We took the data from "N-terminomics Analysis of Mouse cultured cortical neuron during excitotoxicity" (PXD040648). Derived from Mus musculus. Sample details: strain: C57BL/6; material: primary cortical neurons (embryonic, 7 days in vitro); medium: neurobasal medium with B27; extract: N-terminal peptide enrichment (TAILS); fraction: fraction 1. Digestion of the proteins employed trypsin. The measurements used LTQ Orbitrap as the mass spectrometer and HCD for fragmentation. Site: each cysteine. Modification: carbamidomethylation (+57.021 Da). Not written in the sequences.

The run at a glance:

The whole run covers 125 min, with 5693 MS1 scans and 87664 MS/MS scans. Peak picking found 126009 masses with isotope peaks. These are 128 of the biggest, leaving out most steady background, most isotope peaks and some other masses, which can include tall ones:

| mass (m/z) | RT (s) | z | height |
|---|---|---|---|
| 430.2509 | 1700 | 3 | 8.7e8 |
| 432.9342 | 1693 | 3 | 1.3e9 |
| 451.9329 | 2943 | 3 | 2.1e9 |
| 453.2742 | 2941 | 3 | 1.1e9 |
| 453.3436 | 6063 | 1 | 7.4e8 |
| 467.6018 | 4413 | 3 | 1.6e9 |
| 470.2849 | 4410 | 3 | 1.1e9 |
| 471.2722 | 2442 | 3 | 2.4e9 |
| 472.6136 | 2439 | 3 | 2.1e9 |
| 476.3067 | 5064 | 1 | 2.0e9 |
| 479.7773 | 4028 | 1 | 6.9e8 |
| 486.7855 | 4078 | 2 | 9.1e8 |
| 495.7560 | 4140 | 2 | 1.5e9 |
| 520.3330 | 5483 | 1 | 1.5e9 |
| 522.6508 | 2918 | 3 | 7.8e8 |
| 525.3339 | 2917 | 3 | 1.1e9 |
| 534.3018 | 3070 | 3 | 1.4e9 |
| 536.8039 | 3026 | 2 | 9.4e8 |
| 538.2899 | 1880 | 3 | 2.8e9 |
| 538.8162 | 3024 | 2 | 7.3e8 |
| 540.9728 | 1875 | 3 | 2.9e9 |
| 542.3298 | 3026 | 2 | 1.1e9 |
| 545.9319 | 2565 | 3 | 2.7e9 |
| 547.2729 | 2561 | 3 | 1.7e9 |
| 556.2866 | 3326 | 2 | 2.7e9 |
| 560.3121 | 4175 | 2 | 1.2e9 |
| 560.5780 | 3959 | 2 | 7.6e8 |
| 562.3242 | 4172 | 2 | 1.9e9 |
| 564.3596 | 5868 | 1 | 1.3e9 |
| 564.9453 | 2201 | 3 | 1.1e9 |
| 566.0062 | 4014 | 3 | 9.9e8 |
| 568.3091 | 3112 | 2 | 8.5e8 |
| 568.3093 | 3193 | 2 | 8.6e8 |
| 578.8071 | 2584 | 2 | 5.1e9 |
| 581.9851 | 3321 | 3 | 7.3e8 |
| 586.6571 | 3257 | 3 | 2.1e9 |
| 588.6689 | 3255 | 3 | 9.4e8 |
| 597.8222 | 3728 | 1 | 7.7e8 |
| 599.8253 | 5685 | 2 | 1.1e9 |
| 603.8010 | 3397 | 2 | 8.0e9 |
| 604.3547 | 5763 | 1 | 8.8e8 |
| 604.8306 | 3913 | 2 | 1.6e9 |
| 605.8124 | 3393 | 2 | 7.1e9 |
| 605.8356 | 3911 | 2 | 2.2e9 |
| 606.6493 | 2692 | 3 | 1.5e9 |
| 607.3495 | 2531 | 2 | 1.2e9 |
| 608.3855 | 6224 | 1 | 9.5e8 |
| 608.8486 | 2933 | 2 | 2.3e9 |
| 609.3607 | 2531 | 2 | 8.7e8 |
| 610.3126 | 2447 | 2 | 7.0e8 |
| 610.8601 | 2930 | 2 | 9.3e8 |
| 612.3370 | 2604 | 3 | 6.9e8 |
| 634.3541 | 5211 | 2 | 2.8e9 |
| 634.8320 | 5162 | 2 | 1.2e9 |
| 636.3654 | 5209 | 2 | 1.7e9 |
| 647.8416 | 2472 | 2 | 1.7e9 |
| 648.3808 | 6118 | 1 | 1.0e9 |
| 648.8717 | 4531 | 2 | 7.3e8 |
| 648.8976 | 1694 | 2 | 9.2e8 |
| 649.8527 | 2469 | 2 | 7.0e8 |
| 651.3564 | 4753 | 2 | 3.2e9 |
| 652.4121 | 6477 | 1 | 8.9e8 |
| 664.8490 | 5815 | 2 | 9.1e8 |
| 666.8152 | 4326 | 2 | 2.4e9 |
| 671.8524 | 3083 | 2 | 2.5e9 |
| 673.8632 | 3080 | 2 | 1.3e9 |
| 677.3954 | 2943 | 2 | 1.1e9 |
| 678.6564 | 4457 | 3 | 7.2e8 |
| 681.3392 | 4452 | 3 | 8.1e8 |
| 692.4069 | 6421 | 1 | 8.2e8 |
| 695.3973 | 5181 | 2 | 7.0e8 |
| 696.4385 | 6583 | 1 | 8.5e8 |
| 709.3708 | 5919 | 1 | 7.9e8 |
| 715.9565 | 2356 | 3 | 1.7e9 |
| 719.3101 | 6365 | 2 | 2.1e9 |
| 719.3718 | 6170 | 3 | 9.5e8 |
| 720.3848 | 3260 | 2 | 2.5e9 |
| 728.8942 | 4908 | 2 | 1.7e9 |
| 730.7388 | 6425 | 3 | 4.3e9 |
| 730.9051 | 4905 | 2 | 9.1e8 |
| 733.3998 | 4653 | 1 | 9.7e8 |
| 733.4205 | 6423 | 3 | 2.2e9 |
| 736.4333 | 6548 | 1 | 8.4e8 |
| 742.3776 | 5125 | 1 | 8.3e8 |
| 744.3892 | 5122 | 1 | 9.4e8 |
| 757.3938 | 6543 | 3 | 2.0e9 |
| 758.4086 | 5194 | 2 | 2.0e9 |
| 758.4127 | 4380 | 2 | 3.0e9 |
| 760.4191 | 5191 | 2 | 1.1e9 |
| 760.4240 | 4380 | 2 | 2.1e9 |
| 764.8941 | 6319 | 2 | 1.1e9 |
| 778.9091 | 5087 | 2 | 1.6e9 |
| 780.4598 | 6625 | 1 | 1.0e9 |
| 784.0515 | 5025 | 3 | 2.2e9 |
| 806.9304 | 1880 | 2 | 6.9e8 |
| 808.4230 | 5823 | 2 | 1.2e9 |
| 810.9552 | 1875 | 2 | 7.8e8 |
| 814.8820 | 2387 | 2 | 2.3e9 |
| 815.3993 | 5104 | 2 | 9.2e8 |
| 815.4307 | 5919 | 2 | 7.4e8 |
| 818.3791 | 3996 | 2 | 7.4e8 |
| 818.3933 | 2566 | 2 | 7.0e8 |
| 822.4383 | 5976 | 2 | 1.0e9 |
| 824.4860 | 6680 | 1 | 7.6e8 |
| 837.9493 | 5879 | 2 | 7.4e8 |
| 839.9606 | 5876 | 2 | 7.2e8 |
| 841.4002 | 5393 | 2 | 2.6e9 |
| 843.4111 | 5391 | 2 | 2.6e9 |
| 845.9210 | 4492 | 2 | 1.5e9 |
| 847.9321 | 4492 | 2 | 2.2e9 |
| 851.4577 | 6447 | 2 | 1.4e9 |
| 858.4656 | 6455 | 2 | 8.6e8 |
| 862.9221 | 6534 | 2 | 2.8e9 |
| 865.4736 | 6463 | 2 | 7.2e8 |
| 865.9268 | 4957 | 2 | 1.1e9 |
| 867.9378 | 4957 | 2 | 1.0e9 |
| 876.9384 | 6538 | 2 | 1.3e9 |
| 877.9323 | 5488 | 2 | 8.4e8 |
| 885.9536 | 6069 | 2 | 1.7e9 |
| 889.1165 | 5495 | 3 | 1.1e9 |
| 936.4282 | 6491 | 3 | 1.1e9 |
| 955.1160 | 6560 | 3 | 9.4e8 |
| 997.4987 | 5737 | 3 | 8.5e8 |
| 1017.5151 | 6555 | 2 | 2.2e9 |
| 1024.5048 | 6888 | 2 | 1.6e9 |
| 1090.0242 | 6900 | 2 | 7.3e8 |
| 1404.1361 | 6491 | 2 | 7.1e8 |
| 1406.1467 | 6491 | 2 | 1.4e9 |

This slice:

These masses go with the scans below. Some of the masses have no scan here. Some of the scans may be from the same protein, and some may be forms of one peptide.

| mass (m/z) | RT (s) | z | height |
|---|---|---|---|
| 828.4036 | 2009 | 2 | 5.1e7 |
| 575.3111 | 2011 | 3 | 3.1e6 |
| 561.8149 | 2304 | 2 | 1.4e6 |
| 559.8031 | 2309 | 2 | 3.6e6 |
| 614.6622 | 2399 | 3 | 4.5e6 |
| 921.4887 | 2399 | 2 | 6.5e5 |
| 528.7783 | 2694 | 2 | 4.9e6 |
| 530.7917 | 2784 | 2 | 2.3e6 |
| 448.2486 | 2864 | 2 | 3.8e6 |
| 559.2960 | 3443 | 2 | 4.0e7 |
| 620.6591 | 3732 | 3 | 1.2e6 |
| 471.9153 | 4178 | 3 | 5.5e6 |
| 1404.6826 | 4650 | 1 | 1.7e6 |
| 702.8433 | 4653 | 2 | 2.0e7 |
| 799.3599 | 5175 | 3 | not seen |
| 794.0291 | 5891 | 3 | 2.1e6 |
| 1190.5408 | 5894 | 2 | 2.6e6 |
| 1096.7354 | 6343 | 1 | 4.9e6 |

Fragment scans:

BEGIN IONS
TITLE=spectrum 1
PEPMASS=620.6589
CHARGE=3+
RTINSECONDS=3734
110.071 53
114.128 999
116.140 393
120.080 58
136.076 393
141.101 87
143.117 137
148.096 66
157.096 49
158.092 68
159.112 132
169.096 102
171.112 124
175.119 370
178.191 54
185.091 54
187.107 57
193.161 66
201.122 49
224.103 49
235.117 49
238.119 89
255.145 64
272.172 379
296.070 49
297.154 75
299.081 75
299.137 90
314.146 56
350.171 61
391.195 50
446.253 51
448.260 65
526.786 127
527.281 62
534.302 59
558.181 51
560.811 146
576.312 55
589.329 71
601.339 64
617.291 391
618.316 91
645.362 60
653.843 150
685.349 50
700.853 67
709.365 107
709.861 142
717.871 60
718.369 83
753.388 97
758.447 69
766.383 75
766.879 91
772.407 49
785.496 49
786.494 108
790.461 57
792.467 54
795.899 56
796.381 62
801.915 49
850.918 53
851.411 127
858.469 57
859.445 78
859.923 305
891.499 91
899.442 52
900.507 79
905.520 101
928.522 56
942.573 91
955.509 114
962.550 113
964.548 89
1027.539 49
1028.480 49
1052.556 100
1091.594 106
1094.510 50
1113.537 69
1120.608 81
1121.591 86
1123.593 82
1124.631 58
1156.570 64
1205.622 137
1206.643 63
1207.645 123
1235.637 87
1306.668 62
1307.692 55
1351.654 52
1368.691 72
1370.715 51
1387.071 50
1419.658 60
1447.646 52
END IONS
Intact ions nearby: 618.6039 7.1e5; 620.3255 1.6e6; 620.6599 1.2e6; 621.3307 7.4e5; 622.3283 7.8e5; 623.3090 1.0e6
Fragment assignments: 175.119: y1 +R, 645.362: y5, 758.447: y6 +L, 905.520: y7 +F, 1120.608: y9 +SQ, 560.811: y9²⁺, 1235.637: y10 +D, 618.316: y10²⁺, 1306.668: y11 +A, 653.843: y11²⁺, 717.871: y12²⁺ +Q, 753.388: y13²⁺ +A, 801.915: y14²⁺ +P, 171.112: b2 +GL, 158.092: y1-NH3, 709.365: y12-NH3²⁺, 143.117: a2, 120.080: F immonium, 709.861: y12-NH3²⁺+i, 718.369: y12²⁺+i
Putative peptide: GLSPAQADSQFLENAK[Dimethyl]R
ID confidence: 85%
Lower-ranked matches: other (15%)

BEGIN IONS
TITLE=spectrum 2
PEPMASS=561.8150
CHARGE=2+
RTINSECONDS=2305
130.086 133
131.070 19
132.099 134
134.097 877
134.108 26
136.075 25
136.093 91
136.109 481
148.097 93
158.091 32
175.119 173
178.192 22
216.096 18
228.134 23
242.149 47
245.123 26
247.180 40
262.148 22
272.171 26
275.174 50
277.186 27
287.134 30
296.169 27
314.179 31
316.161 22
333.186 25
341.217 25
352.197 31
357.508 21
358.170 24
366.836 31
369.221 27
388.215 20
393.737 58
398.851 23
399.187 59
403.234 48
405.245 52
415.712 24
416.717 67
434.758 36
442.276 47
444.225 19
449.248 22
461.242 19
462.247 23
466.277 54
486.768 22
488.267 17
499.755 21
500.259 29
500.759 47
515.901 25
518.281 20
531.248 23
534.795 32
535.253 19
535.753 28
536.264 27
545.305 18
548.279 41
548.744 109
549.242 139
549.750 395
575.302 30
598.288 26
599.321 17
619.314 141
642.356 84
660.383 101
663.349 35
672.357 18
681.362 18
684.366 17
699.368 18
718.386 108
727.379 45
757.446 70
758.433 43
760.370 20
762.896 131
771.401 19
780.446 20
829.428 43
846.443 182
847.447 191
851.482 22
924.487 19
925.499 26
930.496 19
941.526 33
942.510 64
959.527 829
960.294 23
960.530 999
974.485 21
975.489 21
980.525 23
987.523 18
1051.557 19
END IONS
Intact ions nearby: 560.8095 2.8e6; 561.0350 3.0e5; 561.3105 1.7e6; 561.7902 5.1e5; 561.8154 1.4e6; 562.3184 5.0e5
Fragment assignments: 175.119: y1 +R, 262.148: y2 +S, 333.186: y3 +A, 461.242: y4 +Q, 548.279: y5 +S, 619.314: y6 +A, 718.386: y7 +V, 846.443: y8 +Q, 959.527: y9 +L, 277.186: b2 +[Dimethyl:2H(4)]-ML, 405.245: b3 +Q, 158.091: y1-NH3, 245.123: y2-NH3, 316.161: y3-NH3, 444.225: y4-NH3, 531.248: y5-NH3, 829.428: y8-NH3, 941.526: y9-H2O, 942.510: y9-NH3, 388.215: b3-NH3, 930.496: b9-H2O, 136.109: a1, 287.134: int(ASQ), 341.217: int(LQV), 358.170: int(ASQA), 847.447: y8+i, 960.530: y9+i
Putative peptide: [Dimethyl:2H(4)]-MLQVASQASR
ID confidence: 90%

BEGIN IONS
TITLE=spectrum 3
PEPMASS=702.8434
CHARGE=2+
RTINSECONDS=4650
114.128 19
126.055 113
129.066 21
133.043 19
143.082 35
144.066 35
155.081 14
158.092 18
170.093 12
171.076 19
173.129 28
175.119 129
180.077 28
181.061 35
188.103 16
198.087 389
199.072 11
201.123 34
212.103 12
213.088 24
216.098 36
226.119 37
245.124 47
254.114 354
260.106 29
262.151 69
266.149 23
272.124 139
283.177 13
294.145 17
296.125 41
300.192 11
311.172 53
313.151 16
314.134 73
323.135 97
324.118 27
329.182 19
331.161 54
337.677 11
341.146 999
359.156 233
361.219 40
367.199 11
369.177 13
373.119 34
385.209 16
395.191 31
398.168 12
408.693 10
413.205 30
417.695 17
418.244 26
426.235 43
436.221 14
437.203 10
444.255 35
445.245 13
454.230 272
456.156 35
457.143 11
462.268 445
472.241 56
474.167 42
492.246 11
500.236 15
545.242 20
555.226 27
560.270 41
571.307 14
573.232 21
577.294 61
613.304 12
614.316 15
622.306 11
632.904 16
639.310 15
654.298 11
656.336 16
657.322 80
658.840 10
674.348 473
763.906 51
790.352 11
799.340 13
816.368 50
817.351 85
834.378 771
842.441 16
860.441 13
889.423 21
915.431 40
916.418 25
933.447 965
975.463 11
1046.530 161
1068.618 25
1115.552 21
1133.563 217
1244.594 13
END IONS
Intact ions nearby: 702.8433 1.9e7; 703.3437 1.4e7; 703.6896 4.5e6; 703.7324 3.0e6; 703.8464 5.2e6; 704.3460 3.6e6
Fragment assignments: 175.119: y1 +R, 262.151: y2 +S, 361.219: y3 +V, 462.268: y4 +T, 577.294: y5 +D, 674.348: y6 +P, 337.677: y6²⁺, 834.378: y7 +C, 417.695: y7²⁺, 933.447: y8 +V, 1046.530: y9 +L, 1133.563: y10 +S, 144.066: b1 +[Acetyl]-T, 272.124: b2 +Q, 359.156: b3 +S, 472.241: b4 +L, 571.307: b5 +V, 158.092: y1-NH3, 245.124: y2-NH3, 444.255: y4-H2O, 445.245: y4-NH3, 560.270: y5-NH3, 656.336: y6-H2O, 657.322: y6-NH3, 816.368: y7-H2O, 817.351: y7-NH3, 915.431: y8-H2O, 916.418: y8-NH3, 1115.552: y10-H2O, 1244.594: y11-NH3, 622.306: y11-H2O²⁺, 254.114: b2-H2O, 341.146: b3-H2O, 454.230: b4-H2O, 331.161: a3, 173.129: int(SL-CO), 188.103: int(QS-CO), 198.087: int(QS-H2O), 201.123: int(SL), 213.088: int(PD), 216.098: int(QS), 260.106: int(VC), 296.125: int(PDT-H2O), 300.192: int(SLV), 311.172: int(QSL-H2O), 314.134: int(PDT), 329.182: int(QSL), 373.119: int(CPD), 413.205: int(PDTV), 474.167: int(CPDT), 500.236: int(PDTVS), 133.043: C(cam) immonium
Putative peptide: [Acetyl]-TQSLVCPDTVSR
ID confidence: 99%

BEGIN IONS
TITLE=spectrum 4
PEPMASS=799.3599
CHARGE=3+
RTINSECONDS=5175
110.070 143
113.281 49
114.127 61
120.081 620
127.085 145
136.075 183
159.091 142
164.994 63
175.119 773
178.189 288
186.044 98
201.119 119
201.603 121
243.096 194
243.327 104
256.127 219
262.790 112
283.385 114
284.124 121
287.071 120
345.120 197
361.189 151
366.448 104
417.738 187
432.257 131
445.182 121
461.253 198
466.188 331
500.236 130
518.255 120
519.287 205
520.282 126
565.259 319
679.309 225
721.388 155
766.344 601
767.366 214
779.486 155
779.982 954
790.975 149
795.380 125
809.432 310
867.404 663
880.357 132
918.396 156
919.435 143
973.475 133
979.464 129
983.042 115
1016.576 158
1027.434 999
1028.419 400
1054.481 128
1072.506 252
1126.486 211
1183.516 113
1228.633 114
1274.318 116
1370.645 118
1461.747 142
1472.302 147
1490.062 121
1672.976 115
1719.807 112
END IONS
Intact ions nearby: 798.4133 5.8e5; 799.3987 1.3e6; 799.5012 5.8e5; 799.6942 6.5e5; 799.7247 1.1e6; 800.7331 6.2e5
Fragment assignments: 175.119: y1 +R, 432.257: y4 +GSL, 519.287: y5 +S, 679.309: y6 +C, 766.344: y7 +S, 867.404: y8 +T, 1027.434: y9 +C, 1126.486: y10 +V, 256.127: b3 +GPT, 518.255: b5 +YV, 979.464: b9, 127.085: a2, 120.081: F immonium, 136.075: Y immonium
Putative peptide: GPTYVNM[Oxidation]TVGSFVCTSCSGSLR
ID confidence: 99%

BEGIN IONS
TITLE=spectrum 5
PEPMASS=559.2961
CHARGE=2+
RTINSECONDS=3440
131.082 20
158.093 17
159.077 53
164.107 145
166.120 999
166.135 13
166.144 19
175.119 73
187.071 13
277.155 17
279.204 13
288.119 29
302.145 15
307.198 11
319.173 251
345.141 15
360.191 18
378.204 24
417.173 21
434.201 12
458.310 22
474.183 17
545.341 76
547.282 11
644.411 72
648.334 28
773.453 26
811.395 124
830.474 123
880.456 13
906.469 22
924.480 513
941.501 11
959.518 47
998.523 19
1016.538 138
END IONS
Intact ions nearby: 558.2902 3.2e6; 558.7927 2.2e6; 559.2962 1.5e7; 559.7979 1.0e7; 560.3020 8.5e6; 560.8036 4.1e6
Fragment assignments: nothing assigned
Putative peptide: unknown

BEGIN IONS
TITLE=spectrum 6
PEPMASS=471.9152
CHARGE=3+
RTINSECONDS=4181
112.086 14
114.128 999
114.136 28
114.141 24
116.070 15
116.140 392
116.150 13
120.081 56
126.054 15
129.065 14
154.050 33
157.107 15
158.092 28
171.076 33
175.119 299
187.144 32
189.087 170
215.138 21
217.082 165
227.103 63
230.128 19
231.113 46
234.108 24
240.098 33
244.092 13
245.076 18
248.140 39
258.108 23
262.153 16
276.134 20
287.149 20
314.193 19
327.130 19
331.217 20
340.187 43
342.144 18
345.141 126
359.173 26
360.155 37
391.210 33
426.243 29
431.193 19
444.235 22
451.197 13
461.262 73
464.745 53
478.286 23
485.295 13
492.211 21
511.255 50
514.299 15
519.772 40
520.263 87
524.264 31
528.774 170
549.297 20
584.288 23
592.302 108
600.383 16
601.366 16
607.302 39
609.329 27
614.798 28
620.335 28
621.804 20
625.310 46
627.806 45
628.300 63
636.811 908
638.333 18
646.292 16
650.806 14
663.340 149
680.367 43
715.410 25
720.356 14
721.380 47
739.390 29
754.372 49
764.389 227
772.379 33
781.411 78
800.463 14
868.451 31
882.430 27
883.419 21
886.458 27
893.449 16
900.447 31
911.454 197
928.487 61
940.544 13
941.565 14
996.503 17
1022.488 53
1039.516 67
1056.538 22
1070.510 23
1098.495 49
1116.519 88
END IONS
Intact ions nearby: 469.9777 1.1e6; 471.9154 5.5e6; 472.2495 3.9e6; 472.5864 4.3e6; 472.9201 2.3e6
Fragment assignments: 175.119: y1 +R, 331.217: y2 +R, 478.286: y3 +F, 609.329: y4 +M, 680.367: y5 +A, 781.411: y6 +T, 391.210: y6²⁺, 928.487: y7 +F, 464.745: y7²⁺, 1056.538: y8 +Q, 528.774: y8²⁺, 636.811: y10²⁺ +SE, 157.107: y1-H2O, 158.092: y1-NH3, 314.193: y2-NH3, 461.262: y3-NH3, 592.302: y4-NH3, 663.340: y5-NH3, 764.389: y6-NH3, 911.454: y7-NH3, 1039.516: y8-NH3, 519.772: y8-H2O²⁺, 520.263: y8-NH3²⁺, 584.288: y9-H2O²⁺, 627.806: y10-H2O²⁺, 628.300: y10-NH3²⁺, 340.187: b3-H2O, 114.128: a1, 189.087: int(SE-CO), 217.082: int(SE), 240.098: int(EQ-H2O), 248.140: int(QF-CO), 258.108: int(EQ), 276.134: int(QF), 327.130: int(SEQ-H2O), 345.141: int(SEQ), 451.197: int(FTAM), 492.211: int(SEQF), 112.086: R-NH3 immonium, 120.081: F immonium
Putative peptide: [Dimethyl]-ISEQFTAMFRR
ID confidence: 90%

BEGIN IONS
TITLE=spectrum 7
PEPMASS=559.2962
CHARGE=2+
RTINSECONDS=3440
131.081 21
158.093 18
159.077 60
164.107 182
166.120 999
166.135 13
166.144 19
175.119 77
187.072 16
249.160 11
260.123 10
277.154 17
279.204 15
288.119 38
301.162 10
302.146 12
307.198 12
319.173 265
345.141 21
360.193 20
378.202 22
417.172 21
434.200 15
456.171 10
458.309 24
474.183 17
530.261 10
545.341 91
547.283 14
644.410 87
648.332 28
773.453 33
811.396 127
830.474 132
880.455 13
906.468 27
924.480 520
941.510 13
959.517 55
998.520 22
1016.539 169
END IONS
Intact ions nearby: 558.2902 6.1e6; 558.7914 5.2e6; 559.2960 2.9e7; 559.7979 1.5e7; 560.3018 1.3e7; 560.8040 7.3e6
Fragment assignments: nothing assigned
Putative peptide: unknown

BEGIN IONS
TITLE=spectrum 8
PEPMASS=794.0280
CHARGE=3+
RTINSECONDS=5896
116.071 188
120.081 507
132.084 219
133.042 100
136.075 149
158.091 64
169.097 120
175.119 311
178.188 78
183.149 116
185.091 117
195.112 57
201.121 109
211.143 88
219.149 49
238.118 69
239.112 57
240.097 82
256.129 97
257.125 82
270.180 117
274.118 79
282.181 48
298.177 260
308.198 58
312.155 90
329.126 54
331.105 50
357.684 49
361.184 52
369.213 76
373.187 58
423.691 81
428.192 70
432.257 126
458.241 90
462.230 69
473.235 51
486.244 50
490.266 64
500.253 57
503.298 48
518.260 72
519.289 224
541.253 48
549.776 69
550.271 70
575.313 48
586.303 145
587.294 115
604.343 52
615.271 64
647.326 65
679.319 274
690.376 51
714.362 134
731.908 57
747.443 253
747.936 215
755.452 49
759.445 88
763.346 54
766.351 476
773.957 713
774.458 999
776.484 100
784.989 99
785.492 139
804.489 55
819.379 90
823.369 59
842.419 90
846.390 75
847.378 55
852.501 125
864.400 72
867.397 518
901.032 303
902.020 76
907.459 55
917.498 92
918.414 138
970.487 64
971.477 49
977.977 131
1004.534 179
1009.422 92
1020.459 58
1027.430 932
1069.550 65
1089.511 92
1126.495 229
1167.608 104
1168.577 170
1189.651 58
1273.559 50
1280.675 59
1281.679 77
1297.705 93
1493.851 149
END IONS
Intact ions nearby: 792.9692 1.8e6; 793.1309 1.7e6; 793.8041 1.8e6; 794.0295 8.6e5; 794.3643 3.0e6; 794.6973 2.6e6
Against scan 4, the neutral mass is about 16.00 Da lighter. The peaks in common include that scan's y1, y4, y5, y6, y7, y8, y9 and y10.
Fragment assignments: 175.119: y1 +R, 432.257: y4 +GSL, 519.289: y5 +S, 679.319: y6 +C, 766.351: y7 +S, 867.397: y8 +T, 1027.430: y9 +C, 1126.495: y10 +V, 1273.559: y11 +F, 256.129: b3 +GPT, 518.260: b5 +YV, 763.346: b7 +NM, 864.400: b8 +T, 158.091: y1-NH3, 1009.422: y9-H2O, 238.118: b3-H2O, 500.253: b5-H2O, 615.271: b6-NH3, 846.390: b8-H2O, 1089.511: b11-H2O, 490.266: a5, 120.081: F immonium, 133.042: C(cam) immonium, 136.075: Y immonium
Putative peptide: GPTYVNMTVGSFVCTSCSGSLR
ID confidence: 99%

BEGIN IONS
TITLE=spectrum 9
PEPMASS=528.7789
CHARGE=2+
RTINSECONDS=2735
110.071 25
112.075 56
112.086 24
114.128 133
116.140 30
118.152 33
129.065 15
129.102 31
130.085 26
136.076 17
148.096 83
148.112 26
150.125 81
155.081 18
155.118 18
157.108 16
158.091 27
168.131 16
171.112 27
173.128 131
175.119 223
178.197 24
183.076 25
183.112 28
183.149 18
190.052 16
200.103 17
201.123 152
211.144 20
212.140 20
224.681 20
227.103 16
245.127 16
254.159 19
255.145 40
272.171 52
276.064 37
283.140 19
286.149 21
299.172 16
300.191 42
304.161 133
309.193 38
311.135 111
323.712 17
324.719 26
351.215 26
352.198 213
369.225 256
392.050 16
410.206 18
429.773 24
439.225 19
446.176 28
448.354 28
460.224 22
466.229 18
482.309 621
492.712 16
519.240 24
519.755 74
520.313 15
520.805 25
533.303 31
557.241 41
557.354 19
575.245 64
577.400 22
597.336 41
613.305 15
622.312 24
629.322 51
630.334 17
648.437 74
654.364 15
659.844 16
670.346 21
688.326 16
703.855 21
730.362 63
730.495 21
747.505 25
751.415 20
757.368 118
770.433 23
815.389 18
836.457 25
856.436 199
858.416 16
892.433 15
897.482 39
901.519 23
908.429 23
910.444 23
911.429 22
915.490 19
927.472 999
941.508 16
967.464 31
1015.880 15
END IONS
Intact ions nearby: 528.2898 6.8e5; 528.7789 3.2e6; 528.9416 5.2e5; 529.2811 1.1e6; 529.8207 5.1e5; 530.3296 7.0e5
Fragment assignments: 175.119: y1 +R, 272.171: y2 +P, 369.225: y3 +P, 482.309: y4 +I, 597.336: y5 +D, 299.172: y5²⁺, 757.368: y6 +C, 856.436: y7 +V, 927.472: y8 +A, 130.085: b1 +[Dimethyl]-T, 201.123: b2 +A, 300.191: b3 +V, 460.224: b4 +C, 575.245: b5 +D, 157.108: y1-H2O, 158.091: y1-NH3, 255.145: y2-NH3, 351.215: y3-H2O, 352.198: y3-NH3, 910.444: y8-NH3, 183.112: b2-H2O, 557.241: b5-H2O, 173.128: a2, 171.112: int(AV), 183.149: int(IP-CO), 211.144: int(IP), 276.064: int(CD), 112.086: R-NH3 immonium
Putative peptide: [Dimethyl]-TAVCDIPPR
ID confidence: 90%

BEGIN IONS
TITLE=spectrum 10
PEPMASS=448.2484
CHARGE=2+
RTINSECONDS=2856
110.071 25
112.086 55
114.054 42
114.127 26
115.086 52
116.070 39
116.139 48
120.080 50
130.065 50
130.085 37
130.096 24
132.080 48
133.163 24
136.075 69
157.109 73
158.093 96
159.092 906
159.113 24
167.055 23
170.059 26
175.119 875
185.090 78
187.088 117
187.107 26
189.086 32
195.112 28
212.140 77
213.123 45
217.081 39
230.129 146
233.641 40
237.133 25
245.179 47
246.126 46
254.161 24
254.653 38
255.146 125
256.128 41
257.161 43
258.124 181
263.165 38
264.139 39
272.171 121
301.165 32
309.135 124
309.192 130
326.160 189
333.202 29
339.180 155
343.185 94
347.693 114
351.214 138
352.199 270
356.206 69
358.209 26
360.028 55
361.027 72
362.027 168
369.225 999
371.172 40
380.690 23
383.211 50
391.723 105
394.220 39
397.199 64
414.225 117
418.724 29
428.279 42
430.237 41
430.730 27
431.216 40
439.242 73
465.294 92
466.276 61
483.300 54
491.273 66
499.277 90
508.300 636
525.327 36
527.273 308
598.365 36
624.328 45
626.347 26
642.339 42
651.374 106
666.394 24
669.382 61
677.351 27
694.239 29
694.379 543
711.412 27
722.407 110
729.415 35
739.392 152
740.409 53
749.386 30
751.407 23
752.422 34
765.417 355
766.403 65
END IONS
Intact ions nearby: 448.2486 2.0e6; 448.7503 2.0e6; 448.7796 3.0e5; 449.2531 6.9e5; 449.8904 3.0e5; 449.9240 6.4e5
Fragment assignments: 175.119: y1 +R, 272.171: y2 +P, 369.225: y3 +P, 525.327: y4 +R, 263.165: y4²⁺, 711.412: y5 +W, 356.206: y5²⁺, 391.723: y6²⁺ +A, 114.054: b1 +[Acetyl]-A, 185.090: b2 +A, 371.172: b3 +W, 527.273: b4 +R, 264.139: b4²⁺, 624.328: b5 +P, 157.109: y1-H2O, 158.093: y1-NH3, 254.161: y2-H2O, 255.146: y2-NH3, 351.214: y3-H2O, 352.199: y3-NH3, 508.300: y4-NH3, 254.653: y4-NH3²⁺, 694.379: y5-NH3, 347.693: y5-NH3²⁺, 765.417: y6-NH3, 383.211: y6-NH3²⁺, 499.277: a4, 439.242: prec-H2O²⁺, 195.112: int(PP), 230.129: int(AW-CO), 258.124: int(AW), 343.185: int(WR), 414.225: int(AWR), 112.086: R-NH3 immonium, 159.092: W immonium
Putative peptide: [Acetyl]-AAWRPPR
ID confidence: 99%

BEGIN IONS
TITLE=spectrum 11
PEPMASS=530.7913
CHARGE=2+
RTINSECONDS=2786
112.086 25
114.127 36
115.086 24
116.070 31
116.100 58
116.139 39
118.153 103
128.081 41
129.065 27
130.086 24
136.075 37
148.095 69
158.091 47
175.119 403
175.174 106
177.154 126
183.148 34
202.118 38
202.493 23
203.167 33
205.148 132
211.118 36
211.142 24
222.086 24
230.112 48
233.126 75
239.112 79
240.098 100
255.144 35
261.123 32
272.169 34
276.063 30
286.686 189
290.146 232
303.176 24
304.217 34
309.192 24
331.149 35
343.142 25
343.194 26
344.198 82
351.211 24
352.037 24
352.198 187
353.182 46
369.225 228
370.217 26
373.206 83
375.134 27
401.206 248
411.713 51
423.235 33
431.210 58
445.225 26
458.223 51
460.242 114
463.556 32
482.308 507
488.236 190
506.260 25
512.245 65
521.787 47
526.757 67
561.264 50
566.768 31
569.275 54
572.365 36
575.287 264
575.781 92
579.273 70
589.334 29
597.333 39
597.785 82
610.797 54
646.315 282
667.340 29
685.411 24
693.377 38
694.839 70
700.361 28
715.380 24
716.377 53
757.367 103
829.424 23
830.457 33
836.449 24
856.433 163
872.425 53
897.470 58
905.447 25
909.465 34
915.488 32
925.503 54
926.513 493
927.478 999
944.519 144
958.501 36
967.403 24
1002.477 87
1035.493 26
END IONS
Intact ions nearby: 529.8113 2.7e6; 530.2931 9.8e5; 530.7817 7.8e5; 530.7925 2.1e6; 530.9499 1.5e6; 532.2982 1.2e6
Compared with scan 9, the neutral mass is about 4.02 Da heavier. The peaks in common include scan 9's y1, y2, y3, y4, y5, y6, y7 and y8. Moved by the same mass: scan 9's b2 to 205.148, b3 to 304.217, b5 to 579.273.
Fragment assignments: 175.119: y1 +R, 272.169: y2 +P, 369.225: y3 +P, 482.308: y4 +I, 597.333: y5 +D, 757.367: y6 +C, 856.433: y7 +V, 927.478: y8 +A, 205.148: b2 +[Dimethyl:2H(4)]-TA, 304.217: b3 +V, 579.273: b5 +CD, 158.091: y1-NH3, 255.144: y2-NH3, 351.211: y3-H2O, 352.198: y3-NH3, 909.465: y8-H2O, 561.264: b5-H2O, 177.154: a2, 521.787: prec-H2O²⁺, 375.134: int(VCD), 112.086: R-NH3 immonium
Putative peptide: [Dimethyl:2H(4)]-TAVCDIPPR
ID confidence: 90%

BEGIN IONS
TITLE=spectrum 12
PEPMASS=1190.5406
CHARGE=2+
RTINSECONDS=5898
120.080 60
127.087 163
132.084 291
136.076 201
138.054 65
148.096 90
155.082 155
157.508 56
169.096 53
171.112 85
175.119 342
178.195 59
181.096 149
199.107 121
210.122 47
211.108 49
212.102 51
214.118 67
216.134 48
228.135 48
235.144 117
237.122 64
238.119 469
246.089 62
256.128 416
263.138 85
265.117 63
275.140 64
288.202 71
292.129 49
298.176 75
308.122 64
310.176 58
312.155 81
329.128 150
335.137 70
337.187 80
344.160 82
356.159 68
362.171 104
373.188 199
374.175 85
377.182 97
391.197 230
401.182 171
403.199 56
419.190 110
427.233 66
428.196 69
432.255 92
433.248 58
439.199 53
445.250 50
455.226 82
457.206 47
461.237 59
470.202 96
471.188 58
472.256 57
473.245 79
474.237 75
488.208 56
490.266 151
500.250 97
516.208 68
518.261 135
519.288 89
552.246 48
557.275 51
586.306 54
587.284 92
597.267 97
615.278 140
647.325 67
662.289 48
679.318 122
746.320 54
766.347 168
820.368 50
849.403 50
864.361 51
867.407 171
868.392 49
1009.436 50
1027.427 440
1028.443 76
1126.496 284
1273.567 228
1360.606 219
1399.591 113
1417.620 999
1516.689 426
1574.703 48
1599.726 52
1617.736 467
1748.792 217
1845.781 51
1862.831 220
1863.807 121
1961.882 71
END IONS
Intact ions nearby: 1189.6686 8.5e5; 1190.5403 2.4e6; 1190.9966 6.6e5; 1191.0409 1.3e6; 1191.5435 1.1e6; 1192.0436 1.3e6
The same neutral mass as scan 8, in a different charge state and at about the same time. Recurring here: that scan's y4, y5, y6, y7, y8, y9, y10 and y11.
Fragment assignments: 175.119: y1 +R, 288.202: y2 +L, 432.255: y4 +GS, 519.288: y5 +S, 679.318: y6 +C, 766.347: y7 +S, 867.407: y8 +T, 1027.427: y9 +C, 1126.496: y10 +V, 1273.567: y11 +F, 1360.606: y12 +S, 1417.620: y13 +G, 1516.689: y14 +V, 1617.736: y15 +T, 1748.792: y16 +M, 1862.831: y17 +N, 1961.882: y18 +V, 155.082: b2 +GP, 256.128: b3 +T, 419.190: b4 +Y, 518.261: b5 +V, 662.289: y6-NH3, 1399.591: y13-H2O, 1599.726: y15-H2O, 1845.781: y17-NH3, 238.119: b3-H2O, 401.182: b4-H2O, 500.250: b5-H2O, 615.278: b6-NH3, 746.320: b7-NH3, 127.087: a2, 228.135: a3, 391.197: a4, 490.266: a5, 171.112: int(PT-CO), 181.096: int(PT-H2O), 199.107: int(PT), 214.118: int(VN), 235.144: int(YV-CO), 237.122: int(TY-CO), 246.089: int(NM), 263.138: int(YV), 265.117: int(TY), 292.129: int(GSF), 344.160: int(PTY-H2O), 362.171: int(PTY), 377.182: int(YVN), 461.237: int(PTYV), 120.080: F immonium, 136.076: Y immonium
Putative peptide: GPTYVNMTVGSFVCTSCSGSLR
ID confidence: 99%

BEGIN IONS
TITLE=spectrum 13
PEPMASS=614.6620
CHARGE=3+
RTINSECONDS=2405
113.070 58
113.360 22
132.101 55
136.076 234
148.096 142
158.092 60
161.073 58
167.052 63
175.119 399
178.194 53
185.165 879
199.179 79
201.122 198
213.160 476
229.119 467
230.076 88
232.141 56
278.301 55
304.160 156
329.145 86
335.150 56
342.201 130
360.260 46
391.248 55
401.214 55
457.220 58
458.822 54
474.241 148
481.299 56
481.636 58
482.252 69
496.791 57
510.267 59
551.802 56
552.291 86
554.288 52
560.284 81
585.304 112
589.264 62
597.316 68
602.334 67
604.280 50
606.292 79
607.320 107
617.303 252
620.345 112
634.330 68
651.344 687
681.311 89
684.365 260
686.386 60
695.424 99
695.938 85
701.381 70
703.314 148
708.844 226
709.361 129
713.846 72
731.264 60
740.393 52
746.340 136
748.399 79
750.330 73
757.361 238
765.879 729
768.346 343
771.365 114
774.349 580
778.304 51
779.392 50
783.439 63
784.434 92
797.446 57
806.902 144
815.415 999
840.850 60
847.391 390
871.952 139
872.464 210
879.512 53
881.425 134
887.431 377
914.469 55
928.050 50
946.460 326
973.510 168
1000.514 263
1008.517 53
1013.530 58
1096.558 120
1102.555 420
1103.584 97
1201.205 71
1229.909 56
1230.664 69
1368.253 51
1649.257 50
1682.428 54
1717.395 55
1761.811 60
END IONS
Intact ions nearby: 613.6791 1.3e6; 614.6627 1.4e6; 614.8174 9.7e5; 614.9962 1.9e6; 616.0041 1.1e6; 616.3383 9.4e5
Fragment assignments: 175.119: y1 +R, 304.160: y2 +E, 560.284: y4 +QQ, 617.303: y5 +G, 746.340: y6 +E, 847.391: y7 +T, 946.460: y8 +V, 551.802: y9²⁺ +K[Dimethyl], 1230.664: y10 +Q, 651.344: y11²⁺ +A, 765.879: y13²⁺ +ND, 815.415: y14²⁺ +V, 871.952: y15²⁺ +L, 213.160: b2 +VL, 740.393: b7, 158.092: y1-NH3, 607.320: y10-NH3²⁺, 757.361: y13-NH3²⁺, 806.902: y14-NH3²⁺, 185.165: a2, 201.122: int(VT), 230.076: int(ND), 329.145: int(VND)
Putative peptide: VLVNDAQK[Dimethyl]VTEGQQER
ID confidence: 90%

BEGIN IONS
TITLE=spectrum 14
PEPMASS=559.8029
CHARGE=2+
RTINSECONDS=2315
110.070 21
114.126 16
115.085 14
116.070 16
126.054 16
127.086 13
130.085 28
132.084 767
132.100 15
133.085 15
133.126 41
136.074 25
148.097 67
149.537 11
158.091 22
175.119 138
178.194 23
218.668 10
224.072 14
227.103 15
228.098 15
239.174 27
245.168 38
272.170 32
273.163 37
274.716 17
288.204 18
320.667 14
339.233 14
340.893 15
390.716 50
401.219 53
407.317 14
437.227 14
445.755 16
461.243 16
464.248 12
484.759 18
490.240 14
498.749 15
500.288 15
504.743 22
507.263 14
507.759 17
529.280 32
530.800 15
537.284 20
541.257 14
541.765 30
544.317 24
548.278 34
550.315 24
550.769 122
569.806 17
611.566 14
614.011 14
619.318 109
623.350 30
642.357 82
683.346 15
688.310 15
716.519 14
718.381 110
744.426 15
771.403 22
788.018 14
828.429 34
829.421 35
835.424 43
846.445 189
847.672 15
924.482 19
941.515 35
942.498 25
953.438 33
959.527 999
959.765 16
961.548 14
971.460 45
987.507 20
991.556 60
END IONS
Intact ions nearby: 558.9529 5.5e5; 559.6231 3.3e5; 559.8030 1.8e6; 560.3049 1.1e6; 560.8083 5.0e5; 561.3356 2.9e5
Relative to scan 2, the neutral mass is about 4.02 Da lighter. Recurring here: that scan's y1, y4, y5, y6, y7, y8 and y9. Shifted by that mass: scan 2's b2 to 273.163, b3 to 401.219.
Fragment assignments: 175.119: y1 +R, 461.243: y4 +QAS, 548.278: y5 +S, 619.318: y6 +A, 718.381: y7 +V, 846.445: y8 +Q, 959.527: y9 +L, 273.163: b2 +[Dimethyl]-ML, 401.219: b3 +Q, 500.288: b4 +V, 158.091: y1-NH3, 828.429: y8-H2O, 829.421: y8-NH3, 941.515: y9-H2O, 942.498: y9-NH3, 132.084: a1, 245.168: a2
Putative peptide: [Dimethyl]-MLQVASQASR
ID confidence: 90%

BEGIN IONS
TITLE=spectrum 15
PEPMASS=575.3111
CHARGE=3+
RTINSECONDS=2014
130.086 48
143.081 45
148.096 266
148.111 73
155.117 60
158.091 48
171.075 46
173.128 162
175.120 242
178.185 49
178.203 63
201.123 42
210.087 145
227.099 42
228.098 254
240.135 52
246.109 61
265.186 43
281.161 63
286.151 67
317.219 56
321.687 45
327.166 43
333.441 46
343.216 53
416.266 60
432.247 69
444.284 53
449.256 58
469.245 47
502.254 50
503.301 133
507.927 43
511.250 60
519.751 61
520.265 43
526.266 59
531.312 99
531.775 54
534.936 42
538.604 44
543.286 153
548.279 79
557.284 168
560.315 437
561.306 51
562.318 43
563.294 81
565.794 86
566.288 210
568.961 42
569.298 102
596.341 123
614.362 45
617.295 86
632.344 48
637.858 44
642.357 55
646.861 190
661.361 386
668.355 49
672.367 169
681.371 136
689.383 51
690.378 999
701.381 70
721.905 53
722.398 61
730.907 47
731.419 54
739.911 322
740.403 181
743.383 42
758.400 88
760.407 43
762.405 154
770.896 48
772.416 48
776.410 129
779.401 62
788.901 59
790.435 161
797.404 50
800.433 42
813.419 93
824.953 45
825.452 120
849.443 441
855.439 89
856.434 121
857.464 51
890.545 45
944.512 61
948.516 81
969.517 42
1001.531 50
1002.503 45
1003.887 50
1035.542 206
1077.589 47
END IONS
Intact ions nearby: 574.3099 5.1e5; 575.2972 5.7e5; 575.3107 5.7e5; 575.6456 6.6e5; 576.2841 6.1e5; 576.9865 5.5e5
Fragment assignments: 175.120: y1 +R, 416.266: y3 +LQ, 503.301: y4 +S, 560.315: y5 +G, 661.361: y6 +T, 762.405: y7 +T, 849.443: y8 +S, 948.516: y9 +V, 1035.542: y10 +S, 596.341: y11²⁺ +K[Dimethyl], 646.861: y12²⁺ +T, 690.378: y13²⁺ +S, 739.911: y14²⁺ +V, 790.435: y15²⁺ +T, 246.109: b3 +GST, 689.383: b7, 776.410: b8 +S, 158.091: y1-NH3, 286.151: y2-NH3, 543.286: y5-NH3, 637.858: y12-H2O²⁺, 681.371: y13-H2O²⁺, 730.907: y14-H2O²⁺, 824.953: y16-H2O²⁺, 825.452: y16-NH3²⁺, 228.098: b3-H2O, 327.166: b4-H2O, 672.367: b7-NH3, 758.400: b8-H2O, 857.464: b9-H2O, 944.512: b10-H2O, 569.298: prec-H2O³⁺, 173.128: int(TV-CO), 201.123: int(TV), 432.247: int(STK[Dimethyl]S), 444.284: int(VSTK[Dimethyl])
Putative peptide: GSTVSTK[Dimethyl]SVSTTGSLQR
ID confidence: 90%

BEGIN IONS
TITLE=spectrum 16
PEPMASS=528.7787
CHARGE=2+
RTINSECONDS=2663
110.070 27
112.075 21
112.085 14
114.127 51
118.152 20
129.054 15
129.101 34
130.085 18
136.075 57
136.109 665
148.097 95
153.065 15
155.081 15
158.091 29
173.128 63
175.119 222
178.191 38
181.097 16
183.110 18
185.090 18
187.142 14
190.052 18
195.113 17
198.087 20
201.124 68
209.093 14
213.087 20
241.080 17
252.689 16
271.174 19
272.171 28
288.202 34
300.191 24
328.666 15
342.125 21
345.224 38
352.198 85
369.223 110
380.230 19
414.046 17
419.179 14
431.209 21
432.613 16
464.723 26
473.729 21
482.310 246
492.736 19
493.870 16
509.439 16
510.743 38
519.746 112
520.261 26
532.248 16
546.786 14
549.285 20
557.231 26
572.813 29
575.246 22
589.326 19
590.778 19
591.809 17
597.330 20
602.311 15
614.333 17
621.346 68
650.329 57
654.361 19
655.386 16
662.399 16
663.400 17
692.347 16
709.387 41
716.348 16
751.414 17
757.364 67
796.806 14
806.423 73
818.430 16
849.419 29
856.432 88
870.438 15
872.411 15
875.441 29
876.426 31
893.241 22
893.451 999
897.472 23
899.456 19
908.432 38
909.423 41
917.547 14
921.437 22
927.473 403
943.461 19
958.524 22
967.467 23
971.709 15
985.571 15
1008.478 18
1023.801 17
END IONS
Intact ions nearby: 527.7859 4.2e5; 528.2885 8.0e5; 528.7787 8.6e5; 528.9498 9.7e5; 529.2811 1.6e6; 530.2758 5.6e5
Same precursor as scan 9. Recurring here: scan 9's y1, y2, y3, y4, y5, y6, y7 and y8.
Fragment assignments: 175.119: y1 +R, 272.171: y2 +P, 369.223: y3 +P, 482.310: y4 +I, 597.330: y5 +D, 757.364: y6 +C, 856.432: y7 +V, 927.473: y8 +A, 130.085: b1 +[Dimethyl]-T, 201.124: b2 +A, 300.191: b3 +V, 575.246: b5 +CD, 158.091: y1-NH3, 352.198: y3-NH3, 183.110: b2-H2O, 557.231: b5-H2O, 173.128: a2, 520.261: prec-NH3²⁺, 112.085: R-NH3 immonium
Putative peptide: [Dimethyl]-TAVCDIPPR
ID confidence: 90%

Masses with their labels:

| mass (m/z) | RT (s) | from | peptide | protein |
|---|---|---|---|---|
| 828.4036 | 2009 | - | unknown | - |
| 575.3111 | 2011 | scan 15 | GSTVSTK[Dimethyl]SVSTTGSLQR | Clasp1 |
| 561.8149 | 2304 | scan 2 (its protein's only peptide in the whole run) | [Dimethyl:2H(4)]-MLQVASQASR | Wbp2 (rests on one peptide) |
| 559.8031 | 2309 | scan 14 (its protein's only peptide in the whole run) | [Dimethyl]-MLQVASQASR | Wbp2 (rests on one peptide) |
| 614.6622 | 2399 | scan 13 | VLVNDAQK[Dimethyl]VTEGQQER | Trim28 |
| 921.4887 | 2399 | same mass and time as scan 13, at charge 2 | VLVNDAQK[Dimethyl]VTEGQQER | Trim28 |
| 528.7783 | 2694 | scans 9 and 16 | [Dimethyl]-TAVCDIPPR | Tubb2a (or a close relative) |
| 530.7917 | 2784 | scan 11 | [Dimethyl:2H(4)]-TAVCDIPPR | Tubb2a (or a close relative) |
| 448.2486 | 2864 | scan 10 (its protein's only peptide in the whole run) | [Acetyl]-AAWRPPR | Galk1 (rests on one peptide) |
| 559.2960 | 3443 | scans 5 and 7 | unknown | - |
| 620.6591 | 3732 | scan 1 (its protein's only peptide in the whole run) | GLSPAQADSQFLENAK[Dimethyl]R | Epb41l2 (rests on one peptide) |
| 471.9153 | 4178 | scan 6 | [Dimethyl]-ISEQFTAMFRR | Tubb2a (or a close relative) |
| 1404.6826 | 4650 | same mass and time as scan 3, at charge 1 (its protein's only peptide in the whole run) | [Acetyl]-TQSLVCPDTVSR | Nr2c2ap (rests on one peptide) |
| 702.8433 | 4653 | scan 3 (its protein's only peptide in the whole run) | [Acetyl]-TQSLVCPDTVSR | Nr2c2ap (rests on one peptide) |
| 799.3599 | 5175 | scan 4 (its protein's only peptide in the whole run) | GPTYVNM[Oxidation]TVGSFVCTSCSGSLR | Agfg1 (rests on one peptide) |
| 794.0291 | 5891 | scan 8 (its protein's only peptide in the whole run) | GPTYVNMTVGSFVCTSCSGSLR | Agfg1 (rests on one peptide) |
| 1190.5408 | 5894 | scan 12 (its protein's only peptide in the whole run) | GPTYVNMTVGSFVCTSCSGSLR | Agfg1 (rests on one peptide) |
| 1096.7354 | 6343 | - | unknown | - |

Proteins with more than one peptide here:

- Scans 6, 9, 11 and 16: 2 peptides of Tubulin beta-2A chain (Tubb2a, Q7TMM9). These scans cover residues 351-359 and 381-391 of its 445 residues. Each could also come from a close relative.